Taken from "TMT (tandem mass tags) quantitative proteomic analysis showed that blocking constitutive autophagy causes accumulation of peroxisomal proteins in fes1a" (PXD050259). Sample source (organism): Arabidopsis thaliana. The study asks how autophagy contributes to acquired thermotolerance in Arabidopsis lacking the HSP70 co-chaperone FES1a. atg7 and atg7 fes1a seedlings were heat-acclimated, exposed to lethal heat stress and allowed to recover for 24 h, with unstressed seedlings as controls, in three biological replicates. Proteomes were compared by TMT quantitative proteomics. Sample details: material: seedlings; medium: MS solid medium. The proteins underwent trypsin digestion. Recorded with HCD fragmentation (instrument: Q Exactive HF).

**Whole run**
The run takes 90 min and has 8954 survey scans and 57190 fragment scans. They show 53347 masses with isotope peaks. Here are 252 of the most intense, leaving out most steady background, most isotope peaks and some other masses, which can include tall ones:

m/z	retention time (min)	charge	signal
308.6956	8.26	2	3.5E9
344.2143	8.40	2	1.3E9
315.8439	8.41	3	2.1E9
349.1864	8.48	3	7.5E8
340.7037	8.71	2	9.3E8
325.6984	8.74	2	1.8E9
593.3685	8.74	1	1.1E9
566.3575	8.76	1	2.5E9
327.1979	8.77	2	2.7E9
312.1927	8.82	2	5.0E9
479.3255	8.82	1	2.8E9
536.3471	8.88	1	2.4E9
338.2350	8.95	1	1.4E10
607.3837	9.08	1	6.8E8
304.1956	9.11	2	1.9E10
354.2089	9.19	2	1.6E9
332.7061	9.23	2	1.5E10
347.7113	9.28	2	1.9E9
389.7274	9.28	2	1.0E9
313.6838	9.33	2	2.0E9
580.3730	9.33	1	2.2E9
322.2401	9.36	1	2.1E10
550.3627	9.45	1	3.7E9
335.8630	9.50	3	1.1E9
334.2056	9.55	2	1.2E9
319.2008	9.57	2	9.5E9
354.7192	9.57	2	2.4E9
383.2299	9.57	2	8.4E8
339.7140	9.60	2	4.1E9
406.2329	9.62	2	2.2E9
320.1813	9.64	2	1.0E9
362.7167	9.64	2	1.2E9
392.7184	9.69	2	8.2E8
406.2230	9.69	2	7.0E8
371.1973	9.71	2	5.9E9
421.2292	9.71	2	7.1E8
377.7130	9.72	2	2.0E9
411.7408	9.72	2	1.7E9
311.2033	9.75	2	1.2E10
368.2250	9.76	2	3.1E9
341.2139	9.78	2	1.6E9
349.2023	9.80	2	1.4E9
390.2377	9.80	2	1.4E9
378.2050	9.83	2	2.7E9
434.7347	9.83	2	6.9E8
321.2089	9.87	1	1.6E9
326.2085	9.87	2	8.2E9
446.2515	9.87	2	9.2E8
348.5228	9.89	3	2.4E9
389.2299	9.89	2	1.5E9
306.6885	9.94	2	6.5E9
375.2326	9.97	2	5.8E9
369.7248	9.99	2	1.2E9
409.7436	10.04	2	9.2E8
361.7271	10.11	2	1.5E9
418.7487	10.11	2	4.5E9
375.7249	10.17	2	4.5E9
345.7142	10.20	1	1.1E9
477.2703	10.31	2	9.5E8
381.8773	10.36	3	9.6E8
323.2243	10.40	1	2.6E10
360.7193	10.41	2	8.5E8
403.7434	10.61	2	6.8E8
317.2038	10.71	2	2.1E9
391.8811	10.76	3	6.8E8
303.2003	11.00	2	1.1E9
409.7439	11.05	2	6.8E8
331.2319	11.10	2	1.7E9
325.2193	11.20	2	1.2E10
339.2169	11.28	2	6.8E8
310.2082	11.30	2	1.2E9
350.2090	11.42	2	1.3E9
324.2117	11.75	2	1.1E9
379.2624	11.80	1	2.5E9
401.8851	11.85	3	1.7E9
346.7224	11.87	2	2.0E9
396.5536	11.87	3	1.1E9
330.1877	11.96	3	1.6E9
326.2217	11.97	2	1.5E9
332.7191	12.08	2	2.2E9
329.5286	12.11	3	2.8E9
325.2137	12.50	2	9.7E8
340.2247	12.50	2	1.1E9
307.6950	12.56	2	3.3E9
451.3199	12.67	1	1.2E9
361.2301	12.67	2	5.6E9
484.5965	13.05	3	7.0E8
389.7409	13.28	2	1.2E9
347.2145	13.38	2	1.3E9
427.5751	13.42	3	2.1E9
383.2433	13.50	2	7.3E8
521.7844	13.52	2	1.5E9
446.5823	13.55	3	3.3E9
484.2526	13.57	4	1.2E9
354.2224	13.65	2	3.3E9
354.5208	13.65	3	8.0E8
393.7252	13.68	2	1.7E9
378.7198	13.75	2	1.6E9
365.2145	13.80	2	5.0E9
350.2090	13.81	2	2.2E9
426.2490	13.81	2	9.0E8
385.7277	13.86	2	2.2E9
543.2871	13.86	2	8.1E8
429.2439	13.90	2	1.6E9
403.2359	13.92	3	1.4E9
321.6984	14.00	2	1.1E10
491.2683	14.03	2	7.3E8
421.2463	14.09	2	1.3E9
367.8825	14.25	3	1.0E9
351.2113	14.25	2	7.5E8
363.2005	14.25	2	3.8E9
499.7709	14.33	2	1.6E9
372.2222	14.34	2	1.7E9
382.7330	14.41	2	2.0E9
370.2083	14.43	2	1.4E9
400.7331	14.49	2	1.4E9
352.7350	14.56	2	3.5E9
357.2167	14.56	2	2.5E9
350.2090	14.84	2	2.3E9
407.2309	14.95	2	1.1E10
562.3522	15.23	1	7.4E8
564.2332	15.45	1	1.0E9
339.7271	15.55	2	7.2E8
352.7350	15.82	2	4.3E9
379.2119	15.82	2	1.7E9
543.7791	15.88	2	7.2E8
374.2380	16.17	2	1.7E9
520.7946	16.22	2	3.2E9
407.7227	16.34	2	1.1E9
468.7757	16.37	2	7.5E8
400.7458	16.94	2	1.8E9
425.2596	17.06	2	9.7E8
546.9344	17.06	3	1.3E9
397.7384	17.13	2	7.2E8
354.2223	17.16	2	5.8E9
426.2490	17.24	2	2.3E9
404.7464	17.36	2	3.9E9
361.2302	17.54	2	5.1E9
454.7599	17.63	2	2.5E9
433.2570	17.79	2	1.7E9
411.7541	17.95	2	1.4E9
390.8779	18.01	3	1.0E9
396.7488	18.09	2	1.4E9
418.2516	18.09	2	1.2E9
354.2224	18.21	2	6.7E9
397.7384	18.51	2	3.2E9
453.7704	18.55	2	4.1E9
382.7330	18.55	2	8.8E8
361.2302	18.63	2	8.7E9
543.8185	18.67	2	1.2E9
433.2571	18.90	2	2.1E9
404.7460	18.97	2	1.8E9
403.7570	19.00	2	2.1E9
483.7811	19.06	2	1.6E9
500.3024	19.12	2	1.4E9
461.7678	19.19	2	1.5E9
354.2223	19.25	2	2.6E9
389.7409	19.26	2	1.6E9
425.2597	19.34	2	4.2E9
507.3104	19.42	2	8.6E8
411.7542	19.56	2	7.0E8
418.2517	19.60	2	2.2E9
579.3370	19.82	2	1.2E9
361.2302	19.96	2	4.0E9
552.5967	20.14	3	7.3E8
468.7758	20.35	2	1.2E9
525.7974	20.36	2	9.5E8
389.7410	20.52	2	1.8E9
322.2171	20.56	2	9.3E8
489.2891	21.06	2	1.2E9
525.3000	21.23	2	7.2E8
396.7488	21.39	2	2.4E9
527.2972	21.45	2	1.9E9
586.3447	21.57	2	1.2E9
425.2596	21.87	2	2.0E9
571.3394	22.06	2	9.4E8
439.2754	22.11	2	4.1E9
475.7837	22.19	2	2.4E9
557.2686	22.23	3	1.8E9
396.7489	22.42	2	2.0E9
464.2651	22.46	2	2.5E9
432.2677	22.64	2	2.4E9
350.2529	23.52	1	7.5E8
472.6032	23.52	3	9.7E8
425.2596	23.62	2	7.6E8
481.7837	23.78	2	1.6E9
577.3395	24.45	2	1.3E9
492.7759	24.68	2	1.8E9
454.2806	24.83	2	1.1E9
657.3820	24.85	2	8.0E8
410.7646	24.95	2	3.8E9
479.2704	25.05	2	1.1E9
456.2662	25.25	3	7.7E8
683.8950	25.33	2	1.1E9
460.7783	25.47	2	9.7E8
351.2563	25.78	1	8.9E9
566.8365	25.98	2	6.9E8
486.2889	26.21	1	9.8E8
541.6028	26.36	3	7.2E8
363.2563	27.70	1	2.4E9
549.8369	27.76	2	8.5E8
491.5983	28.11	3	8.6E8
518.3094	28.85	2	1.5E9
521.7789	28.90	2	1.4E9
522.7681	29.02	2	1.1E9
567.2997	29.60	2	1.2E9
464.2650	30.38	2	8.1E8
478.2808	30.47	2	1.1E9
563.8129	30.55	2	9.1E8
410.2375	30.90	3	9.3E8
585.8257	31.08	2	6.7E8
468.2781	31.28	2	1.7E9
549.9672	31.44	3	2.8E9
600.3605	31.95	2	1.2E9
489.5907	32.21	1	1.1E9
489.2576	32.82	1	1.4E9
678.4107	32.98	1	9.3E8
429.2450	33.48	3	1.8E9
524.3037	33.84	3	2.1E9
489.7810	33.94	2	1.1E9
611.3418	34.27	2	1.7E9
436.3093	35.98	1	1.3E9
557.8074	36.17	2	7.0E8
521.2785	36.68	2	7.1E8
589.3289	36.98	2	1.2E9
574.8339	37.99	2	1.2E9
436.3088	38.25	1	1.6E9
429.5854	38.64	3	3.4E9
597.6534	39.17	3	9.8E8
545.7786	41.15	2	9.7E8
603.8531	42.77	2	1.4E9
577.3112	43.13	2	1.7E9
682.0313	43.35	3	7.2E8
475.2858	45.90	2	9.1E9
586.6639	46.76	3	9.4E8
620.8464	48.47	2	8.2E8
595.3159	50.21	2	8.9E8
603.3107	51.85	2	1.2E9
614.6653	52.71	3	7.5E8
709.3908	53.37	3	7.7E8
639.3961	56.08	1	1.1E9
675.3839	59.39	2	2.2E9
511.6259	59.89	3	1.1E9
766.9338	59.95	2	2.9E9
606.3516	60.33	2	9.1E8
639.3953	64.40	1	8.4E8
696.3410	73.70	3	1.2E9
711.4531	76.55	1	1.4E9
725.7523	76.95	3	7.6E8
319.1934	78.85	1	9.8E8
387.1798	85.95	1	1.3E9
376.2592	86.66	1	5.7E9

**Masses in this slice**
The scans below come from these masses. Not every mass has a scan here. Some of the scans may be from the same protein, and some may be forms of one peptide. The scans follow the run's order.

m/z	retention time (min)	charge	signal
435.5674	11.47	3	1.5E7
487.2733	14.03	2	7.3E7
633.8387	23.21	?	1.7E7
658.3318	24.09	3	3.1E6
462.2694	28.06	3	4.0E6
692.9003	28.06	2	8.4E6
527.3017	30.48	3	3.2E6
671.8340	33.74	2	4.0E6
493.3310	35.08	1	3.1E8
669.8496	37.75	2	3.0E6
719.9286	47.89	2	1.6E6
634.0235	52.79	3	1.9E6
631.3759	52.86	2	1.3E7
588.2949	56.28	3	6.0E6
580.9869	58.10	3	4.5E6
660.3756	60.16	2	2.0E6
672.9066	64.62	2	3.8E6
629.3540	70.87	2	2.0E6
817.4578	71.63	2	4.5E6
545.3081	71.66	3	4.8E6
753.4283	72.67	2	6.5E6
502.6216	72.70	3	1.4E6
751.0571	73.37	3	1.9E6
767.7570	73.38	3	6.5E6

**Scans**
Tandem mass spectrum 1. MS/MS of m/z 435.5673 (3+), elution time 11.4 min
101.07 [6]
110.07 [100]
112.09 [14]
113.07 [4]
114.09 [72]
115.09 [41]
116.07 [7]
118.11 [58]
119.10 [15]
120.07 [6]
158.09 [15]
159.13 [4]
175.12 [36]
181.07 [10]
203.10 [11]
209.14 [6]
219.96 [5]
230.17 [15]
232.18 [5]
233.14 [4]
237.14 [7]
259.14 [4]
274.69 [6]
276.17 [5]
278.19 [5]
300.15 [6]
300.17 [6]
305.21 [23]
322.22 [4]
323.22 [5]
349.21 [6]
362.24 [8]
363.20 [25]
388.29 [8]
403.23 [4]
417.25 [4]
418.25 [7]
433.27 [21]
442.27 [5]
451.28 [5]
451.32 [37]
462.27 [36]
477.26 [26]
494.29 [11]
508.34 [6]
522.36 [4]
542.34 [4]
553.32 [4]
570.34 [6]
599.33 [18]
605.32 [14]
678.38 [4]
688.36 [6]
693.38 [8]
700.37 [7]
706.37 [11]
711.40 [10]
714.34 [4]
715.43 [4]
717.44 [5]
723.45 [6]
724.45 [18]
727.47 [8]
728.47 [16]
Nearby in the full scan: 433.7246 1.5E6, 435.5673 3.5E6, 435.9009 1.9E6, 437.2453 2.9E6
Fragment assignments: imm(Q) at 101.07, imm(H) at 110.07, imm(R-NH3) at 112.09, y1-NH3+ at 158.09, y1+ at 175.12, y2-NH3+ at 259.14, y2+ at 276.17, y5++ at 300.17, cleaved tag at 305.21, b1+ at 362.24, y3+ at 363.20, y4+ at 462.27, b2+ at 477.26, y5+ at 599.33, b3+ at 605.32, a4+ at 678.38, b4-H2O+ at 688.36, y6+ at 700.37, b4+ at 706.37
Shortlist: {"(tmtpro)-GDQTHVSTR": "99%"}

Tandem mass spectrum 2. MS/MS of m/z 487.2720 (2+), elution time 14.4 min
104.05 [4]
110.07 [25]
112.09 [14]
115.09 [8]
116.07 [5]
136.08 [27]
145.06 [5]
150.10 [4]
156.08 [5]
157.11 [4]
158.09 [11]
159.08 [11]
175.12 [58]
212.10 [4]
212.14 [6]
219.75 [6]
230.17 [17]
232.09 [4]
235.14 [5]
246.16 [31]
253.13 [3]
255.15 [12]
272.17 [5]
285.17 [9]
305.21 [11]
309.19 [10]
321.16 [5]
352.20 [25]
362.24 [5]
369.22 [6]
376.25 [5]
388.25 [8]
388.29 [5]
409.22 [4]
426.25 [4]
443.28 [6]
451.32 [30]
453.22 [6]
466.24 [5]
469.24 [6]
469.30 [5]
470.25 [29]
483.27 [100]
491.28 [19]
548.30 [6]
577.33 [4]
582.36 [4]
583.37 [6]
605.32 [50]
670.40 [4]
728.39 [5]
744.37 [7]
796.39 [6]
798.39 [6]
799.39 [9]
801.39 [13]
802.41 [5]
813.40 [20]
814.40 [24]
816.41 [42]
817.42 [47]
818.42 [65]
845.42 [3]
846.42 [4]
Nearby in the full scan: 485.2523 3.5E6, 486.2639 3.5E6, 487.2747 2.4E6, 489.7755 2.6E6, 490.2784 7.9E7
Fragment assignments: imm(R-NH3) at 112.09, y1-H2O+ at 157.11, y1-NH3+ at 158.09, y1+ at 175.12, internal GGP at 212.10, y2-NH3+ at 255.15, y2+ at 272.17, cleaved tag at 305.21, y3-NH3+ at 352.20, y3+ at 369.22, b1+ at 376.25, y4-NH3+ at 409.22, y4+ at 426.25, y5-NH3+ at 466.24, y5+ at 483.27, b2+ at 491.28, b3+ at 548.30, a4+ at 577.33, b4+ at 605.32
Shortlist: {"(tmtpro)-ADGGPPR": "95%"}

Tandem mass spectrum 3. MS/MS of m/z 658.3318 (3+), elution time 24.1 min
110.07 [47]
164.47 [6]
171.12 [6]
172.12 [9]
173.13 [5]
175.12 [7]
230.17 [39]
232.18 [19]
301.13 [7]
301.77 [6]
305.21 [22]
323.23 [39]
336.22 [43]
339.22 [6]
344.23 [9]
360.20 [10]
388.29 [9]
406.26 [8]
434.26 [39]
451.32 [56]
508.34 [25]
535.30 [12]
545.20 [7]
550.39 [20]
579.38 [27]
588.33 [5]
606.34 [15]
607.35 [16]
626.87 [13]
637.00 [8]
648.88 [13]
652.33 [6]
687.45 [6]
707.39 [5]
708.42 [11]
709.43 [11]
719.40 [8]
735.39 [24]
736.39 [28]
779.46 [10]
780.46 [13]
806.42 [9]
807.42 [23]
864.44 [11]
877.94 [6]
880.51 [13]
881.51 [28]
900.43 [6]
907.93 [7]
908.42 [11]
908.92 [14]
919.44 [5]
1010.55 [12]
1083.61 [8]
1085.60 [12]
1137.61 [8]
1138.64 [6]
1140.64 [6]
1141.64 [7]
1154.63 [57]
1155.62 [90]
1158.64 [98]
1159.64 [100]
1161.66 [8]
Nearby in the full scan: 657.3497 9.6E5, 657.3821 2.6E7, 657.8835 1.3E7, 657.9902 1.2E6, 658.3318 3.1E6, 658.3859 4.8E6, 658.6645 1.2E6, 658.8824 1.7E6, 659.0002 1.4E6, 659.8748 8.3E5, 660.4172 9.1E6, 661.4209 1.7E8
Fragment assignments: imm(H) at 110.07, cleaved tag at 305.21, y3++ at 344.23, y1+ at 451.32, y2+ at 550.39, b3-CH4SO+ at 588.33, precursor-CH4SO+++ at 637.00, b3+ at 652.33, y3+ at 687.45
Shortlist: {"(tmtpro)-M(ox)EATDDESSHVK(tmtpro)": "90%"}
Probably co-isolated: (tmtpro)-ETAEAGK(tmtpro), charge 2, m/z 657.38; its peaks: y2+ at 508.34, b2+ at 535.30, y3+ at 579.38, b3+ at 606.34, y4+ at 708.42, b4+ at 735.39, y5+ at 779.46, b5+ at 806.42, y6+ at 880.51

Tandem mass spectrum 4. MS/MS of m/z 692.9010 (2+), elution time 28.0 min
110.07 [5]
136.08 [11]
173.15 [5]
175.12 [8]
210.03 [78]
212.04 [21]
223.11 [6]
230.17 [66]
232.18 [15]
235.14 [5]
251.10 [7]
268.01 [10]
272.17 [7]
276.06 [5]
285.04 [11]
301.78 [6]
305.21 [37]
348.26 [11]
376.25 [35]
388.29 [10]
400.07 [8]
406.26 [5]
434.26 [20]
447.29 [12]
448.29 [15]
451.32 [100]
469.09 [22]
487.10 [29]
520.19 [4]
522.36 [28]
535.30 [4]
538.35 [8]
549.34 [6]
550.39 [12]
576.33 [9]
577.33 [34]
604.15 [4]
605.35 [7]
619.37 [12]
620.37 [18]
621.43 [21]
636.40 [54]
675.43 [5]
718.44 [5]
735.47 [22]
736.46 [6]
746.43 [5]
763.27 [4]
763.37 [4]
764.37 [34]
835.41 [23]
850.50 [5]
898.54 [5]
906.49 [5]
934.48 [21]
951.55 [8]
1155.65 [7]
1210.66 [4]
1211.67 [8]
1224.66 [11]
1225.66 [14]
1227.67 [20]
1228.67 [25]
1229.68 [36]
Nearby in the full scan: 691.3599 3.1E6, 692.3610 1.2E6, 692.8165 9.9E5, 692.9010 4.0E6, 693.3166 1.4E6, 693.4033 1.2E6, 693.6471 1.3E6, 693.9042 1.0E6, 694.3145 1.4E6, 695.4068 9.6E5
Fragment assignments: cleaved tag at 305.21, a1+ at 406.26, b1+ at 434.26, y1+ at 451.32, b2+ at 535.30, y2+ at 550.39, y3+ at 621.43, y4-H2O+ at 718.44, y4+ at 736.46, b4+ at 764.37, b5+ at 835.41, y5+ at 850.50, a6+ at 906.49, b6+ at 934.48, y6+ at 951.55
Shortlist: {"(tmtpro)-ETNDAVK(tmtpro)": "99%"}

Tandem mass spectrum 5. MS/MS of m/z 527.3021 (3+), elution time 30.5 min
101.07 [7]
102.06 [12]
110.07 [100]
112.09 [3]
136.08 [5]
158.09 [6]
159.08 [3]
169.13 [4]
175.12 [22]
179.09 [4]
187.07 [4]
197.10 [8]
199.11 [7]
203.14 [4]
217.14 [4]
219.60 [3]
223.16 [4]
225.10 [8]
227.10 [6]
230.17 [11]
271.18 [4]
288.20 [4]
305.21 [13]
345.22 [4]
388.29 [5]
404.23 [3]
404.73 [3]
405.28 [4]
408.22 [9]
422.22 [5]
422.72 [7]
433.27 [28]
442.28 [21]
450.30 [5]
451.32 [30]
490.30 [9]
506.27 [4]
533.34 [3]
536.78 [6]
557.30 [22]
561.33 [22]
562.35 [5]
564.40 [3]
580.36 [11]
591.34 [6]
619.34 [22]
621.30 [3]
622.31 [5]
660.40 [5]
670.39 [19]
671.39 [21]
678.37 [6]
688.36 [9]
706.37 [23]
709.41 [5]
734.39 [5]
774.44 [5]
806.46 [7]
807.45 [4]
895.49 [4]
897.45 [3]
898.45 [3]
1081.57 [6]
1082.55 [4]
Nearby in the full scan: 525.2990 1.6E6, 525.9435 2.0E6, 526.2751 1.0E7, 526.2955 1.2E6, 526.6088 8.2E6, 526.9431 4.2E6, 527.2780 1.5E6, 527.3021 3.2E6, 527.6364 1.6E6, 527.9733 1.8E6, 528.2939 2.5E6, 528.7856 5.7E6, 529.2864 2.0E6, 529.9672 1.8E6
Fragment assignments: imm(Q) at 101.07, imm(E) at 102.06, cleaved tag at 305.21, a1+ at 405.28, b1+ at 433.27, y1+ at 451.32, a2+ at 533.34, b2+ at 561.33, y2-H2O+ at 562.35, y2+ at 580.36, b3+ at 660.40, y3+ at 709.41, b4+ at 774.44, y4+ at 806.46
Shortlist: {"(tmtpro)-QQVNPEEK(tmtpro)": "99%"}
Probably co-isolated: (tmtpro)-QGESHLDAM(ox)LR, charge 3, m/z 526.27; its peaks: y1+ at 175.12, y2+ at 288.20, b2+ at 490.30, y4+ at 506.27, b3+ at 619.34, b4+ at 706.37, y6+ at 734.39

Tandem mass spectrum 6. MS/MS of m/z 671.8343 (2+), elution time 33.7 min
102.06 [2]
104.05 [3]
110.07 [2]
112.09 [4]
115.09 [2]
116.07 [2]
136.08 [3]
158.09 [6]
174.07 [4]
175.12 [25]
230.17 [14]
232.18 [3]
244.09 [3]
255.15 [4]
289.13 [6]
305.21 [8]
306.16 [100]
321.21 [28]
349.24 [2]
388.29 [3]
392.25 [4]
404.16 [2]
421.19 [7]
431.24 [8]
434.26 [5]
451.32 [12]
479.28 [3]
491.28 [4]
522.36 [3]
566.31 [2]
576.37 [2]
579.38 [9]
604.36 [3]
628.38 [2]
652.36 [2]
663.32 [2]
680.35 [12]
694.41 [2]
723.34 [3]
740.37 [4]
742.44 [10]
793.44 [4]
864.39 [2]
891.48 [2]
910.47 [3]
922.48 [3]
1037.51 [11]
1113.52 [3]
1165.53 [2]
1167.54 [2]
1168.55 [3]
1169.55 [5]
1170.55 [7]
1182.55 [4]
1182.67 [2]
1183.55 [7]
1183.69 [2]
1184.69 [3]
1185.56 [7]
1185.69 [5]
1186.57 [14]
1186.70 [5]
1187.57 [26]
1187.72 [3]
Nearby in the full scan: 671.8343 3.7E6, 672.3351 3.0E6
Fragment assignments: imm(E) at 102.06, imm(M) at 104.05, imm(R-NH3) at 112.09, y1-NH3+ at 158.09, y1+ at 175.12, y2-NH3+ at 289.13, cleaved tag at 305.21, y2+ at 306.16, b1+ at 392.25, y3-NH3+ at 404.16, y3+ at 421.19, b2+ at 479.28, b3+ at 566.31, a4+ at 652.36, y5+ at 663.32, b4+ at 680.35, b5+ at 793.44, y7+ at 864.39, b6+ at 922.48, b7+ at 1037.51, b8+ at 1168.55
Shortlist: {"(tmtpro)-SSSNLEDMR": "99%"}

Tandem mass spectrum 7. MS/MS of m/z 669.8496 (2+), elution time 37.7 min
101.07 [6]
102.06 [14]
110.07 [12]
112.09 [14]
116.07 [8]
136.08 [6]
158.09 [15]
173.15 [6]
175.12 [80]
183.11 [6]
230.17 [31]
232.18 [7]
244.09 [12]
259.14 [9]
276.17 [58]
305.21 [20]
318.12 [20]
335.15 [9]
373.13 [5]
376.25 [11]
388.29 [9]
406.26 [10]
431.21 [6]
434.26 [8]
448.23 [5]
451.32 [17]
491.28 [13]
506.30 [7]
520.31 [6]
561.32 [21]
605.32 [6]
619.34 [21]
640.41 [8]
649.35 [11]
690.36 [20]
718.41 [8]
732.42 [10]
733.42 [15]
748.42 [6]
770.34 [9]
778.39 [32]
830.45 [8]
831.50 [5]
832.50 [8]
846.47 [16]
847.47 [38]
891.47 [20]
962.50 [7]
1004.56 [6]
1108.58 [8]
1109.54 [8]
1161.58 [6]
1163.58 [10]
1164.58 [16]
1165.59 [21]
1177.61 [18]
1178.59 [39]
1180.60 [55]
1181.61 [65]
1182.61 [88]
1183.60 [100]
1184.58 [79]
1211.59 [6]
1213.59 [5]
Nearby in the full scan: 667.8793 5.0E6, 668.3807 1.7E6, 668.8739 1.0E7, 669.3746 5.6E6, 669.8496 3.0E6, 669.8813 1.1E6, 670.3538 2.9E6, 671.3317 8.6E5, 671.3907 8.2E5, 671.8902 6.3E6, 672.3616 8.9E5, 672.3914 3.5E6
Fragment assignments: imm(E) at 102.06, imm(R-NH3) at 112.09, y1-NH3+ at 158.09, y1+ at 175.12, cleaved tag at 305.21, y2-NH3+ at 318.12, y2+ at 335.15, internal NEE at 373.13, b1+ at 406.26, y3-NH3+ at 431.21, y3+ at 448.23, b2+ at 520.31, y4+ at 561.32, b3+ at 649.35, y5+ at 690.36, b4+ at 778.39, b5+ at 891.47, b6+ at 1004.56, b7+ at 1164.58, b7+ 13C at 1165.59
Shortlist: {"(tmtpro)-TNEELIC(cam)R": "90%"}
Probably co-isolated: (tmtpro)-ADQIVTETR, charge 2, m/z 668.87; its peaks: y2+ at 276.17, b2+ at 491.28, b3+ at 619.34, y6+ at 718.41, b4+ at 732.42, y7+ at 846.47

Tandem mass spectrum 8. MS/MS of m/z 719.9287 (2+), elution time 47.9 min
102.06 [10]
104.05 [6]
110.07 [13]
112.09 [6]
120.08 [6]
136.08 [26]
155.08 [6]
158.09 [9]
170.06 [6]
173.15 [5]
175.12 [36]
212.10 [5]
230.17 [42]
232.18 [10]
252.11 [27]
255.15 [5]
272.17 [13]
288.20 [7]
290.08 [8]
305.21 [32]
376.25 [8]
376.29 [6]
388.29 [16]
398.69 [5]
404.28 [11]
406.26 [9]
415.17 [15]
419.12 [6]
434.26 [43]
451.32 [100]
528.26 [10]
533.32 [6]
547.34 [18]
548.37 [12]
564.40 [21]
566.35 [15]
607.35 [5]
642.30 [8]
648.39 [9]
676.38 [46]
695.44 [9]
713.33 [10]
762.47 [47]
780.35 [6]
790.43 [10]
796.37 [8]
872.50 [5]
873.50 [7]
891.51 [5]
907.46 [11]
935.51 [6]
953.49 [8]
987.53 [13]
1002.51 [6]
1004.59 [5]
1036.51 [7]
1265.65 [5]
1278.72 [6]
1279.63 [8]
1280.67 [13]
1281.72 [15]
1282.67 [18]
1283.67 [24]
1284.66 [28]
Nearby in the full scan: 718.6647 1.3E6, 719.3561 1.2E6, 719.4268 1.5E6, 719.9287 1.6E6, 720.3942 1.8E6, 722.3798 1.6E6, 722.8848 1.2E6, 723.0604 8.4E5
Fragment assignments: imm(E) at 102.06, cleaved tag at 305.21, a1+ at 406.26, b1+ at 434.26, y1+ at 451.32, b2+ at 547.34, y2+ at 566.35, a3+ at 648.39, b3+ at 676.38, y4+ at 762.47, b5+ at 872.50, y5-H2O+ at 873.50, y5+ at 891.51, b6+ at 987.53, y6+ at 1004.59
Shortlist: {"(tmtpro)-ELEPVDK(tmtpro) at M+1": "95%"}

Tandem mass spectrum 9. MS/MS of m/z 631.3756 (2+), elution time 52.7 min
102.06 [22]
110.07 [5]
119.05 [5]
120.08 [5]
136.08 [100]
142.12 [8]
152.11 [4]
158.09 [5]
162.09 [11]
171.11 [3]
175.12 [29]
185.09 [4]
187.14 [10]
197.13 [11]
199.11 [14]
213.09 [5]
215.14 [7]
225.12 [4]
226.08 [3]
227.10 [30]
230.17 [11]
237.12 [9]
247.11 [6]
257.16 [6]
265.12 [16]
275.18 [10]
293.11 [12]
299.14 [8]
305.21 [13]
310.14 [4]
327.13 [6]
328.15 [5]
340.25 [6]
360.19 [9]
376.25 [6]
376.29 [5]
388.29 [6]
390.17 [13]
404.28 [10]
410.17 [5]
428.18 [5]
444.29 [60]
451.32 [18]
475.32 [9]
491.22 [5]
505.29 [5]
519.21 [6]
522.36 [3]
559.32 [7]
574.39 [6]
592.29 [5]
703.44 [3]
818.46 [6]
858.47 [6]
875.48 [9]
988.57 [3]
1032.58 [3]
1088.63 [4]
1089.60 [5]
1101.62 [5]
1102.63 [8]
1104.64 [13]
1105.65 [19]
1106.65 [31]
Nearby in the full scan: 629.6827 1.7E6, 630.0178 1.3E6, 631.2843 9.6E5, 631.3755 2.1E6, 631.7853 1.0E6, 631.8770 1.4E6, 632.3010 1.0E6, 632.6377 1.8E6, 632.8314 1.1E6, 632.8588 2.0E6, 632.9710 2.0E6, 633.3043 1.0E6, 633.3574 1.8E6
Fragment assignments: imm(E) at 102.06, y1-NH3+ at 158.09, y1+ at 175.12, y2-NH3+ at 257.16, cleaved tag at 305.21, a1+ at 376.29, b1+ at 404.28, y4+ at 444.29, b2+ at 475.32, y5+ at 559.32, b3+ at 574.39, b4+ at 703.44, b5+ at 818.46, y8+ at 858.47, b6+ at 875.48, b7+ at 988.57
Shortlist: {"(tmtpro)-VAVEDGLVR": "99%"}

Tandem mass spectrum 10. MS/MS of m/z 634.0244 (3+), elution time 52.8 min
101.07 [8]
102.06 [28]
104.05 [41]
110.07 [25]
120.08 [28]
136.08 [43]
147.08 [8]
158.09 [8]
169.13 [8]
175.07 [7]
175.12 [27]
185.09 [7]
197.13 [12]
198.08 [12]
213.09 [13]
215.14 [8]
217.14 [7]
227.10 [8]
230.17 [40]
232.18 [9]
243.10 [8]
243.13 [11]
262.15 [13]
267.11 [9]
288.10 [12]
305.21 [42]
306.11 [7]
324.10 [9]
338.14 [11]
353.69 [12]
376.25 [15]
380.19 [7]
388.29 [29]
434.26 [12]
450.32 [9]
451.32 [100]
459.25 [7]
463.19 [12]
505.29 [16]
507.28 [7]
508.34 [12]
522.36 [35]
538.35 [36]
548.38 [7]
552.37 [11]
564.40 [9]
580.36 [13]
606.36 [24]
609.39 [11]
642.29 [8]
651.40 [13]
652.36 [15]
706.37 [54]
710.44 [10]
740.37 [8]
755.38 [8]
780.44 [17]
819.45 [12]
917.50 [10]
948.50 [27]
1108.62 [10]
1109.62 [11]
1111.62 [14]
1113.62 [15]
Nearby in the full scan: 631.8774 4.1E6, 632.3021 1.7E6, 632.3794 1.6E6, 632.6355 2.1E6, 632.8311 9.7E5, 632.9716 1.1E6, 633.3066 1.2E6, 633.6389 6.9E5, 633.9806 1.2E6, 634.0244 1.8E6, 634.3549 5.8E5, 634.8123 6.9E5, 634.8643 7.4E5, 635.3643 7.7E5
Fragment assignments: imm(Q) at 101.07, imm(E) at 102.06, cleaved tag at 305.21, y1+ at 451.32, b2+ at 507.28, y2+ at 538.35, y3+ at 609.39, b4+ at 706.37, y4+ at 710.44, b5+ at 819.45, b6+ at 948.50
Shortlist: {"(tmtpro)-SDQAIEIETASK(tmtpro)": "99%"}

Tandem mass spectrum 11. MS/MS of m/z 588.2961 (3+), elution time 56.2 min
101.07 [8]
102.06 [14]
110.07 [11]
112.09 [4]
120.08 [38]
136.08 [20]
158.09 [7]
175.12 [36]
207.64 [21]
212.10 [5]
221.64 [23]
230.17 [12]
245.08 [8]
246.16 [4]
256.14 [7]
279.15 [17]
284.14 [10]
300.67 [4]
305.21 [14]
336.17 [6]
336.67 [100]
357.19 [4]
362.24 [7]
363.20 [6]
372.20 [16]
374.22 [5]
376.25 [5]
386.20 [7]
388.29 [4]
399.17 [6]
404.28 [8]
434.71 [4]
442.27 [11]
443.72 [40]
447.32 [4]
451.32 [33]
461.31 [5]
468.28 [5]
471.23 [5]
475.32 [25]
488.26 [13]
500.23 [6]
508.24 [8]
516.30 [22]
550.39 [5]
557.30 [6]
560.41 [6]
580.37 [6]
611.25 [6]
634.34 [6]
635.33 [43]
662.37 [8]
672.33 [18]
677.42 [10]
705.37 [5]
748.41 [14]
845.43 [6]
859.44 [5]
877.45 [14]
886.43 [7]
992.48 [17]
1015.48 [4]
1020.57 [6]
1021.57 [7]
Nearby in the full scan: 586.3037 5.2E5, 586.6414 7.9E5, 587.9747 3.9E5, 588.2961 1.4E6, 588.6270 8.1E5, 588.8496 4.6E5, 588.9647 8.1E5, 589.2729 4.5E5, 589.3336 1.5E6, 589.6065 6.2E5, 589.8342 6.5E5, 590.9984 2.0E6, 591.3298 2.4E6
Fragment assignments: imm(Q) at 101.07, imm(E) at 102.06, imm(H) at 110.07, imm(R-NH3) at 112.09, imm(F) at 120.08, y1-NH3+ at 158.09, y1+ at 175.12, b1++ at 221.64, internal DE at 245.08, y2+ at 246.16, b2++ at 279.15, cleaved tag at 305.21, b3++ at 336.67, y3-NH3+ at 357.19, y3+ at 374.22, b4++ at 386.20, b5-H2O++ at 434.71, b1+ at 442.27, b5++ at 443.72, y4-NH3+ at 471.23, y4+ at 488.26, b6++ at 508.24, b2+ at 557.30, y5+ at 635.33, b3+ at 672.33, y6+ at 748.41, y7-H2O+ at 859.44, y7+ at 877.45, b5+ at 886.43, y8+ at 992.48
Shortlist: {"(tmtpro)-HDDVDEIFNQAR": "99%"}

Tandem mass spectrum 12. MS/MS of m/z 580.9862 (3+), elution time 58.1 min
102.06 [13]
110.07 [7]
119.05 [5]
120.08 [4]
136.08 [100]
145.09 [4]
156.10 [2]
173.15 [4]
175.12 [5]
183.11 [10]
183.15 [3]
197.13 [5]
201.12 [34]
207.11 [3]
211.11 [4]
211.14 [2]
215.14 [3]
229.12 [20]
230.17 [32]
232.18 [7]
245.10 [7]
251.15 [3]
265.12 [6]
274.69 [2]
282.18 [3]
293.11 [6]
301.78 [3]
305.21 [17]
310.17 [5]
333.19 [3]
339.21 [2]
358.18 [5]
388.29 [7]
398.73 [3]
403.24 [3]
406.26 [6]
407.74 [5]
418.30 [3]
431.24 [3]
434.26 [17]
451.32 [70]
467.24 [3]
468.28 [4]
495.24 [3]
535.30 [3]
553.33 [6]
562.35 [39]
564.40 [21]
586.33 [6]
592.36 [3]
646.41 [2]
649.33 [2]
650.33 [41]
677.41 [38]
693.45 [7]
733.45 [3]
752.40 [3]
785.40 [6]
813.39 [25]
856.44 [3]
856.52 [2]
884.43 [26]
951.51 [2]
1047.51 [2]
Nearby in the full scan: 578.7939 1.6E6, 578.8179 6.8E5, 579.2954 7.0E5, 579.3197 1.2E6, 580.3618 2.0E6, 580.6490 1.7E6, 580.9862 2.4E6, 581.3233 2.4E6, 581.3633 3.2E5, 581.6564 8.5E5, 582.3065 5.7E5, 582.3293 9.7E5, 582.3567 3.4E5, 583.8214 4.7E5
Fragment assignments: imm(E) at 102.06, imm(Y) at 136.08, internal YE-CO at 265.12, internal YE at 293.11, cleaved tag at 305.21, b1+ at 406.26, y1+ at 451.32, b2+ at 535.30, y2+ at 564.40, b3+ at 650.33, y3+ at 693.45, a4+ at 785.40, b4+ at 813.39, a5+ at 856.44, b5+ at 884.43
Shortlist: {"(tmtpro)-TEDYAYEIK(tmtpro) at M+1": "99%"}

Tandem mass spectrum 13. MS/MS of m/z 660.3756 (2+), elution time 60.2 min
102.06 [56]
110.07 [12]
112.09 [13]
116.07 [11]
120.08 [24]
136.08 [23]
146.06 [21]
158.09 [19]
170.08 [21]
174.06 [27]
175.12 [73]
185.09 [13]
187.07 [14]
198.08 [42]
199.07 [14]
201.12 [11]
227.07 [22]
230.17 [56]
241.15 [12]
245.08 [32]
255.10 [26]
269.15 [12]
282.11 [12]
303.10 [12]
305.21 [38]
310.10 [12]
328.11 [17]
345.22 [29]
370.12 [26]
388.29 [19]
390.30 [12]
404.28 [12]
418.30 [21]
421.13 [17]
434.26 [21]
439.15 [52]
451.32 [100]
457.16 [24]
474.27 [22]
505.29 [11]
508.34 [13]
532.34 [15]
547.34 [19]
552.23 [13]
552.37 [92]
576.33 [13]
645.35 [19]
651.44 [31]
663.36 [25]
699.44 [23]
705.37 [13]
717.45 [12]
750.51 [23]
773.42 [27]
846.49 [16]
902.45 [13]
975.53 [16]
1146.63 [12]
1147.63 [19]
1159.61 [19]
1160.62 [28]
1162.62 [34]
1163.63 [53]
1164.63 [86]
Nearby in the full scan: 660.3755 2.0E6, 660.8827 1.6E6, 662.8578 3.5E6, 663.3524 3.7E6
Fragment assignments: imm(E) at 102.06, imm(R-NH3) at 112.09, y1-NH3+ at 158.09, y1+ at 175.12, cleaved tag at 305.21, y3+ at 345.22, a1+ at 390.30, b1+ at 418.30, y4+ at 474.27, b2+ at 547.34, b4-H2O+ at 699.44, b4+ at 717.45, y7+ at 773.42, b5+ at 846.49, y8+ at 902.45, b6+ at 975.53
Shortlist: {"(tmtpro)-IELGEEIGR": "75%"}

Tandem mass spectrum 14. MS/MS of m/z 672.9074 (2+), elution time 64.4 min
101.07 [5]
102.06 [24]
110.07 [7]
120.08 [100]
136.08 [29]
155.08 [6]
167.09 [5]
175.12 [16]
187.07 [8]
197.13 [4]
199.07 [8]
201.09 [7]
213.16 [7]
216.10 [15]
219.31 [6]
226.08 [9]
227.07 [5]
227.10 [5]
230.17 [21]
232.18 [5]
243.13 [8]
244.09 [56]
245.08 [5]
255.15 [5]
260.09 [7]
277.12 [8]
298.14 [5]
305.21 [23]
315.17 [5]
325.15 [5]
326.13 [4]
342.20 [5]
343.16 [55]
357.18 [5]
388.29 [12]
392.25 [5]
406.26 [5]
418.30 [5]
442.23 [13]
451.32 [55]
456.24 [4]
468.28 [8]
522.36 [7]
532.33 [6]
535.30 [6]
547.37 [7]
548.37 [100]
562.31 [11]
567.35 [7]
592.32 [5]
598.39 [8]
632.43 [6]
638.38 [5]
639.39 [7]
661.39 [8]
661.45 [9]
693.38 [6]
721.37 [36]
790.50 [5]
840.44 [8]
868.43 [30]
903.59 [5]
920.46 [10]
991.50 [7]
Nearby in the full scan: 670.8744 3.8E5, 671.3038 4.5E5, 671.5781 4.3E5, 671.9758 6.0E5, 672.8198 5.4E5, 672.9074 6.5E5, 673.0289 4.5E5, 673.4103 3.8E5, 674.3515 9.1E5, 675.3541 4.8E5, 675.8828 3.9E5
Fragment assignments: imm(E) at 102.06, a2+ at 216.10, b2-H2O+ at 226.08, b2-NH3+ at 227.07, b2+ at 244.09, cleaved tag at 305.21, a3+ at 315.17, b3-H2O+ at 325.15, b3-NH3+ at 326.13, internal VLE at 342.20, b3+ at 343.16, b4+ at 442.23, y1+ at 451.32, y2+ at 548.37, y3+ at 661.45, y4+ at 790.50, y5+ at 903.59
Shortlist: {"NEVVLEIPK(tmtpro)": "99%"}

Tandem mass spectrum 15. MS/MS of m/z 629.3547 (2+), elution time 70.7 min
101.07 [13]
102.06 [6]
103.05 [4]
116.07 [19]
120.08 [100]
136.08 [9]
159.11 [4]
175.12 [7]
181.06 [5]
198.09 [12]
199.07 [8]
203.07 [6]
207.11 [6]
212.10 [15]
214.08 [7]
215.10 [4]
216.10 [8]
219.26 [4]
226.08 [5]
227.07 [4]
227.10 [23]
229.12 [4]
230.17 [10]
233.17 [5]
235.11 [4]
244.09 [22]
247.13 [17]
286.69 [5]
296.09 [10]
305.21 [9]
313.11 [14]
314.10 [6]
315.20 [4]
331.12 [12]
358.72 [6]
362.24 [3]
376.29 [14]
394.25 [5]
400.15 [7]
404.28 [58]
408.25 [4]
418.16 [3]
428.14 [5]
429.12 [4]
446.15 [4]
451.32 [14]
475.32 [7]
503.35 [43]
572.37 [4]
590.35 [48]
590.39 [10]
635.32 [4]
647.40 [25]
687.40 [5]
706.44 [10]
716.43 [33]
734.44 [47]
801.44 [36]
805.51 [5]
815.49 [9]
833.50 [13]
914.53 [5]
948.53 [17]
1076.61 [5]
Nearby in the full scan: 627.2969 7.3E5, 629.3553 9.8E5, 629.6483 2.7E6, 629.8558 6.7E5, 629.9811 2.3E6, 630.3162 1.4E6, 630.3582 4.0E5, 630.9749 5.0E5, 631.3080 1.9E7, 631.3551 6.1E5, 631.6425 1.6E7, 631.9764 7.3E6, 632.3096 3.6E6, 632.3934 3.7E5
Fragment assignments: imm(E) at 102.06, y1+ at 116.07, y2-H2O+ at 227.10, cleaved tag at 305.21, b1+ at 362.24, b2+ at 475.32, b3+ at 590.35, b4+ at 687.40, b5+ at 801.44, b6+ at 914.53
Shortlist: {"(tmtpro)-GLDPNLVEP": "99%"}

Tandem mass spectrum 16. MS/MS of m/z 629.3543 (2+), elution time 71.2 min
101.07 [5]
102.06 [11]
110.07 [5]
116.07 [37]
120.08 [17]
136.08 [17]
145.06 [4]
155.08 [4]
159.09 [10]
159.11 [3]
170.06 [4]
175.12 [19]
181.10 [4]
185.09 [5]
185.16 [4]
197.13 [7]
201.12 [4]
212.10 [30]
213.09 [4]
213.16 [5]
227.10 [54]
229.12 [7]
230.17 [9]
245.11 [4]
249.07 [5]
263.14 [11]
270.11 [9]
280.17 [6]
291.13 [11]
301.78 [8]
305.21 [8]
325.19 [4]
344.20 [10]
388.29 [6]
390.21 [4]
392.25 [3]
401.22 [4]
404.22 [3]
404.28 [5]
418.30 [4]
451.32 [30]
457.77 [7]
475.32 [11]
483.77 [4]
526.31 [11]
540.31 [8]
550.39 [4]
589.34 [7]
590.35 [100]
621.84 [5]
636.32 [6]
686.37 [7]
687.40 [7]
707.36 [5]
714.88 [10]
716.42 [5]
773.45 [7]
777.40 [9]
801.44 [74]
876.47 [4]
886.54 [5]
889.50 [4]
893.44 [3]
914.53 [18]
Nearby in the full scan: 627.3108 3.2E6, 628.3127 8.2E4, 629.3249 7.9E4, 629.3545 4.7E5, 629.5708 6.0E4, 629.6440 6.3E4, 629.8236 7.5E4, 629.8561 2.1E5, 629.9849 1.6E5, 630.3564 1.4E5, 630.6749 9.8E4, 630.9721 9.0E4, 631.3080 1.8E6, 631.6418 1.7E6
Same precursor as scan 15. The peaks in common include that scan's b2+, b3+, b4+, b5+, b6+ and y1+.
Fragment assignments: imm(E) at 102.06, y1+ at 116.07, internal DP-CO at 185.09, internal LV-CO at 185.16, internal LD-CO at 201.12, internal PN at 212.10, internal DP at 213.09, internal LV at 213.16, y2-H2O+ at 227.10, internal LD at 229.12, y2+ at 245.11, cleaved tag at 305.21, internal PNL at 325.19, b2+ at 475.32, b3+ at 590.35, b4+ at 687.40, a5+ at 773.45, b5+ at 801.44, a6+ at 886.54, b6+ at 914.53
Shortlist: {"(tmtpro)-GLDPNLVEP": "98%"}

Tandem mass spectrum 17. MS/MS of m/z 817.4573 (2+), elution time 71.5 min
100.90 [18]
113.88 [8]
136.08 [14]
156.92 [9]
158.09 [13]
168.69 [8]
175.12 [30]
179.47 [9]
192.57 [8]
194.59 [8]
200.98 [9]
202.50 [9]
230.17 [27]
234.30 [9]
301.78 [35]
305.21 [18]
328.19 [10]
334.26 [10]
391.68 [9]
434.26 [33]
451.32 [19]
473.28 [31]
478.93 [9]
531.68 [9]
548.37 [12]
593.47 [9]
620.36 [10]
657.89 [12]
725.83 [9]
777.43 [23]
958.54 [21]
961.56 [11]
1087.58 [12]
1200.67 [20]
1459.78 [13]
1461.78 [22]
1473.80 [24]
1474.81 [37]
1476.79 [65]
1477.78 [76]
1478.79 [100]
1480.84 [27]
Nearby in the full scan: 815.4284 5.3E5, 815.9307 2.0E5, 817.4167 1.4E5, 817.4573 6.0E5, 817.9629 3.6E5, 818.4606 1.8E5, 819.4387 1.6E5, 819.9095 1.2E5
Fragment assignments: y1-NH3+ at 158.09, y1+ at 175.12, cleaved tag at 305.21, b1+ at 434.26, y4+ at 473.28, b4+ at 777.43, y9+ at 958.54, b6+ at 961.56, y10+ at 1087.58, y11+ at 1200.67, b11+ at 1459.78
Shortlist: {"(tmtpro)-EIETLAAENLAR": "99%"}

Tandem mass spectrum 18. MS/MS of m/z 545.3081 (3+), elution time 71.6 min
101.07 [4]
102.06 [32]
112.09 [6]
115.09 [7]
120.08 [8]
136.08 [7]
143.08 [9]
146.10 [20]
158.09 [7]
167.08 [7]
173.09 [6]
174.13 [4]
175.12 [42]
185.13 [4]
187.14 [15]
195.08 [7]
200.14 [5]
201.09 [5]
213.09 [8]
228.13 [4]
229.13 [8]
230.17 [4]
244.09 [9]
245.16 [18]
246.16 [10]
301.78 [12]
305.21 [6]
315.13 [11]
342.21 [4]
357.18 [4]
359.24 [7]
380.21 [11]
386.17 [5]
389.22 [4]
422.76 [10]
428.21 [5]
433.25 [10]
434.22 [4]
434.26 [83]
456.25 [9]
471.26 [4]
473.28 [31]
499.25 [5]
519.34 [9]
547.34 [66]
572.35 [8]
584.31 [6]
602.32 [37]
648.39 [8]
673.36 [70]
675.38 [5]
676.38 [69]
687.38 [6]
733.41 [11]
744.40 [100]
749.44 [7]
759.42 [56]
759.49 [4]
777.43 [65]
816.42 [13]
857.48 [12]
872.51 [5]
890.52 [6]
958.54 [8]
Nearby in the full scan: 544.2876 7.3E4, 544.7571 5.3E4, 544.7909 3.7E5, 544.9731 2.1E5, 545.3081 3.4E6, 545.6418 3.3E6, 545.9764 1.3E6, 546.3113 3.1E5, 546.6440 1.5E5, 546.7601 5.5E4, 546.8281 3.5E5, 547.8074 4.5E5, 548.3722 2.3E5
Same neutral mass as scan 17, at another charge and at about the same time. The peaks in common include that scan's b1+, b4+, y1+ and y4+.
Fragment assignments: imm(E) at 102.06, imm(R-NH3) at 112.09, internal AA-CO at 115.09, internal AA at 143.08, y1-NH3+ at 158.09, internal AE-CO at 173.09, y1+ at 175.12, internal LA at 185.13, internal NL-CO at 200.14, internal AE at 201.09, internal NL at 228.13, y2-NH3+ at 229.13, internal EN at 244.09, y2+ at 246.16, cleaved tag at 305.21, internal AEN at 315.13, y3-NH3+ at 342.21, internal ENL at 357.18, y3+ at 359.24, internal AAEN at 386.17, internal AENL at 428.21, b1+ at 434.26, y4-NH3+ at 456.25, y9-NH3++ at 471.26, y4+ at 473.28, a2+ at 519.34, b2+ at 547.34, y5-H2O+ at 584.31, y5+ at 602.32, a3+ at 648.39, y6+ at 673.36, b3+ at 676.38, y7+ at 744.40, a4+ at 749.44, b4-H2O+ at 759.42, b4+ at 777.43, y8+ at 857.48, b5-H2O+ at 872.51
Shortlist: {"(tmtpro)-EIETLAAENLAR": "99%"}

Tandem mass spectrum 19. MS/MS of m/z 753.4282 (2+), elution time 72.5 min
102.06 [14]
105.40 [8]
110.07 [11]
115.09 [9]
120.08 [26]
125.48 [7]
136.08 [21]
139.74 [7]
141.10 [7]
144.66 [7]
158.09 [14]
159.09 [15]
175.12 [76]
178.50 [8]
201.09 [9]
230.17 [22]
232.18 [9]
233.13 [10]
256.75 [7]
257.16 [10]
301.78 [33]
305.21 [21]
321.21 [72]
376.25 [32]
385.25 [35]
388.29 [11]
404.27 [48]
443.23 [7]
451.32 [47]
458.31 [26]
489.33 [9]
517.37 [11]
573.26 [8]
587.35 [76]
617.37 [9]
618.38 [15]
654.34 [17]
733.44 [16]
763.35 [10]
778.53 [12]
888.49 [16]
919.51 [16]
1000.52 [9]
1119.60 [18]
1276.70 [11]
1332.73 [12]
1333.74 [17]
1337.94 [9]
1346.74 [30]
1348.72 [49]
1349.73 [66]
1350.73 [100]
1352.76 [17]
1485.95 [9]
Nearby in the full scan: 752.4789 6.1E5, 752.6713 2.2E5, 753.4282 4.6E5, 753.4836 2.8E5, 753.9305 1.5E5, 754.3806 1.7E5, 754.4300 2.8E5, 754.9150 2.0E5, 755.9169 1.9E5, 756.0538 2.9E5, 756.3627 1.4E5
Fragment assignments: imm(E) at 102.06, y1-NH3+ at 158.09, y1+ at 175.12, y2-NH3+ at 257.16, cleaved tag at 305.21, b1+ at 376.25, y4+ at 458.31, b2+ at 489.33, y5+ at 587.35, b3+ at 618.38, y8+ at 888.49, b6+ at 919.51, b8+ at 1119.60
Shortlist: {"(tmtpro)-ALESVDEALVR": "99%"}

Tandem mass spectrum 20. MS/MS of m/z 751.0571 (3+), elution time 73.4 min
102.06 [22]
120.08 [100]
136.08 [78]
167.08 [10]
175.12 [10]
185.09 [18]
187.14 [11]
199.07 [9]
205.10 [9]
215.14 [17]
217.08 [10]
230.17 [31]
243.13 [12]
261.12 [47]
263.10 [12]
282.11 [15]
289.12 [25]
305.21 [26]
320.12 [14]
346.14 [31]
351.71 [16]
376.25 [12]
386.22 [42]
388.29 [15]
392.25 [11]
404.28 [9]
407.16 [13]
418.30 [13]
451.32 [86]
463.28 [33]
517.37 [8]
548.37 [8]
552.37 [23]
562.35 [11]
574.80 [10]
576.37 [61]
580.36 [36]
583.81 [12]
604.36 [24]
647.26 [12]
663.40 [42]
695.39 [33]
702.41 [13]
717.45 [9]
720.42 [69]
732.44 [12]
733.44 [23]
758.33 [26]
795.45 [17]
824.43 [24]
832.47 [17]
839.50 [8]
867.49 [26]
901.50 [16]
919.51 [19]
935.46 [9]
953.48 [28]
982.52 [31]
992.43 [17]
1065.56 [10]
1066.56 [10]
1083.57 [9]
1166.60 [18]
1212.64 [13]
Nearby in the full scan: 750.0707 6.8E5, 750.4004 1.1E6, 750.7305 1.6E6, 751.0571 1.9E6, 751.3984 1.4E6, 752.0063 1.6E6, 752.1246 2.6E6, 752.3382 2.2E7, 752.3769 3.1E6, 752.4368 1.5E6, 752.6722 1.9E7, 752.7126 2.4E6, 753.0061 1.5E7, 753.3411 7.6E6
Fragment assignments: imm(E) at 102.06, imm(F) at 120.08, internal TI-CO at 187.14, internal DT-H2O at 199.07, internal GF at 205.10, internal TI at 215.14, internal DT at 217.08, internal IE at 243.13, internal FD at 263.10, cleaved tag at 305.21, internal GFD at 320.12, b1+ at 392.25, internal SGFD at 407.16, y1+ at 451.32, b2+ at 463.28, a3+ at 548.37, y2-H2O+ at 562.35, b3+ at 576.37, y2+ at 580.36, b4+ at 663.40, y3+ at 695.39, b5-H2O+ at 702.41, b5+ at 720.42, y4+ at 824.43, a6+ at 839.50, b6+ at 867.49, y5-H2O+ at 935.46, y5+ at 953.48, b7+ at 982.52, b8-H2O+ at 1065.56, y6+ at 1066.56, b8+ at 1083.57, b9-H2O+ at 1166.60
Shortlist: {"(tmtpro)-SALSGFDTTIEEDEK(tmtpro) at M+1": "99%"}

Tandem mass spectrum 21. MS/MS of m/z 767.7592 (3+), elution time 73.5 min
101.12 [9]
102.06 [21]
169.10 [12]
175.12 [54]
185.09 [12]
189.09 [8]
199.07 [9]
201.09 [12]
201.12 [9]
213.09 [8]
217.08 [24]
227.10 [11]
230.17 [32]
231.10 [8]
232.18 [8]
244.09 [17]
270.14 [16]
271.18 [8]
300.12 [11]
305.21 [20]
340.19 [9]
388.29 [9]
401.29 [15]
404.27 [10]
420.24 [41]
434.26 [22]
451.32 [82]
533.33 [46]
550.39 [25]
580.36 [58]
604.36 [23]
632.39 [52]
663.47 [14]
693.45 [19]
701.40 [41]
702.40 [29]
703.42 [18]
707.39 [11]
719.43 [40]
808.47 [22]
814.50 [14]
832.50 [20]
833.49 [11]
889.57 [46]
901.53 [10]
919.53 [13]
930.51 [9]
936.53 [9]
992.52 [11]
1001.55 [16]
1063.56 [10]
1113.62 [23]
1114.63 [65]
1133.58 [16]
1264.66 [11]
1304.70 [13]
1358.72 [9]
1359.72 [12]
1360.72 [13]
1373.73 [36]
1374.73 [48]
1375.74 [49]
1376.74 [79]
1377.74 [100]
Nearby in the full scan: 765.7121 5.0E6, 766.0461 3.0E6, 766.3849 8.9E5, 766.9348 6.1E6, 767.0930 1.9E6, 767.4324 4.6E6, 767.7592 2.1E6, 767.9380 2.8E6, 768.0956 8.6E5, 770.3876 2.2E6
Fragment assignments: imm(E) at 102.06, cleaved tag at 305.21, b1+ at 434.26, y1+ at 451.32, b2+ at 533.33, y2+ at 580.36, b3+ at 632.39, y3+ at 693.45, b4+ at 719.43, y4+ at 808.47, b5-H2O+ at 814.50, b6-H2O+ at 901.53, b6+ at 919.53, y5+ at 936.53, b9+ at 1264.66
Shortlist: {"(tmtpro)-EVVSLSETDVQDIEK(tmtpro) at M+2": "99%"}

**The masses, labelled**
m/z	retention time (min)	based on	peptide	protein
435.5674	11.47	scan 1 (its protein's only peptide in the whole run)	(tmtpro)-GDQTHVSTR	PBL17 (rests on one peptide)
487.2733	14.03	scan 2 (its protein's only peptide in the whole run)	(tmtpro)-ADGGPPR	PES1 (rests on one peptide)
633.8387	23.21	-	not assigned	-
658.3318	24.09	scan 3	(tmtpro)-M(ox)EATDDESSHVK(tmtpro)	SS3
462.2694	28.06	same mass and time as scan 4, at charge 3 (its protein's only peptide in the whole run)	(tmtpro)-ETNDAVK(tmtpro)	ERDJ2B (rests on one peptide)
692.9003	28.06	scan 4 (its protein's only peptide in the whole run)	(tmtpro)-ETNDAVK(tmtpro)	ERDJ2B (rests on one peptide)
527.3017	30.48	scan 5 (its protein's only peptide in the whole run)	(tmtpro)-QQVNPEEK(tmtpro)	AT4g12340/T4C9_180 (Q9STH7) (rests on one peptide)
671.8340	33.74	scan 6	(tmtpro)-SSSNLEDMR	AT3G11560 protein (Q8H0W4)
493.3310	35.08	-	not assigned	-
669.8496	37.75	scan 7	(tmtpro)-TNEELIC(cam)R	LSMT-L
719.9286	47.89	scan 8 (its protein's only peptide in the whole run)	(tmtpro)-ELEPVDK(tmtpro) at M+1	PUX3 (rests on one peptide)
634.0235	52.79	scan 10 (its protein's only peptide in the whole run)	(tmtpro)-SDQAIEIETASK(tmtpro)	Uridine kinase (A0A7G2DY67) (rests on one peptide)
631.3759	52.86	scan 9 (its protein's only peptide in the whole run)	(tmtpro)-VAVEDGLVR	MSR2 (rests on one peptide)
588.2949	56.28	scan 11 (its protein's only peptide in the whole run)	(tmtpro)-HDDVDEIFNQAR	PUX3 (rests on one peptide)
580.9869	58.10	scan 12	(tmtpro)-TEDYAYEIK(tmtpro) at M+1	LSMT-L
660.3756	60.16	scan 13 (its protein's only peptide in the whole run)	(tmtpro)-IELGEEIGR (uncertain)	CRK2, if the peptide is right (rests on one peptide)
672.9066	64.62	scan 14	NEVVLEIPK(tmtpro)	LSMT-L
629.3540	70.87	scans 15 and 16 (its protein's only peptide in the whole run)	(tmtpro)-GLDPNLVEP	FAD/NAD(P)-binding domain-containing protein (A0A654FCJ9) (rests on one peptide)
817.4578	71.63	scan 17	(tmtpro)-EIETLAAENLAR	SS3
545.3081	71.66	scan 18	(tmtpro)-EIETLAAENLAR	SS3
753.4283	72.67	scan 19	(tmtpro)-ALESVDEALVR	AT3G11560 protein (Q8H0W4)
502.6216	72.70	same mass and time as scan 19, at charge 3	(tmtpro)-ALESVDEALVR	AT3G11560 protein (Q8H0W4)
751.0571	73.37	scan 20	(tmtpro)-SALSGFDTTIEEDEK(tmtpro) at M+1	LSMT-L
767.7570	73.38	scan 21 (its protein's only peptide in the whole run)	(tmtpro)-EVVSLSETDVQDIEK(tmtpro) at M+2	ERDJ2B (rests on one peptide)

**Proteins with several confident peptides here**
- Scans 3, 17 and 18: 2 peptides of Starch synthase 3, chloroplastic/amyloplastic (SS3, F4IAG2). These scans cover residues 128-139 and 536-547 of its 1042 residues.
- Scans 4 and 21: 2 peptides of DnaJ protein ERDJ2B (ERDJ2B, F4JIN3). These scans cover residues 426-440 and 545-551 of its 661 residues.
- Scans 6 and 19: 2 peptides of AT3G11560 protein (At3g11560, Q8H0W4). These scans cover residues 89-97 and 546-556 of its 872 residues.
- Scans 7, 12, 14 and 20: 4 peptides of [Fructose-bisphosphate aldolase]-lysine N-methyltransferase, chloroplastic (LSMT-L, Q9XI84). These scans cover residues 88-96, 244-252, 385-392 and 400-414 of its 482 residues.
- Scans 8 and 11: 2 peptides of Plant UBX domain-containing protein 3 (PUX3, Q9SUG6). These scans cover residues 63-74 and 155-161 of its 302 residues.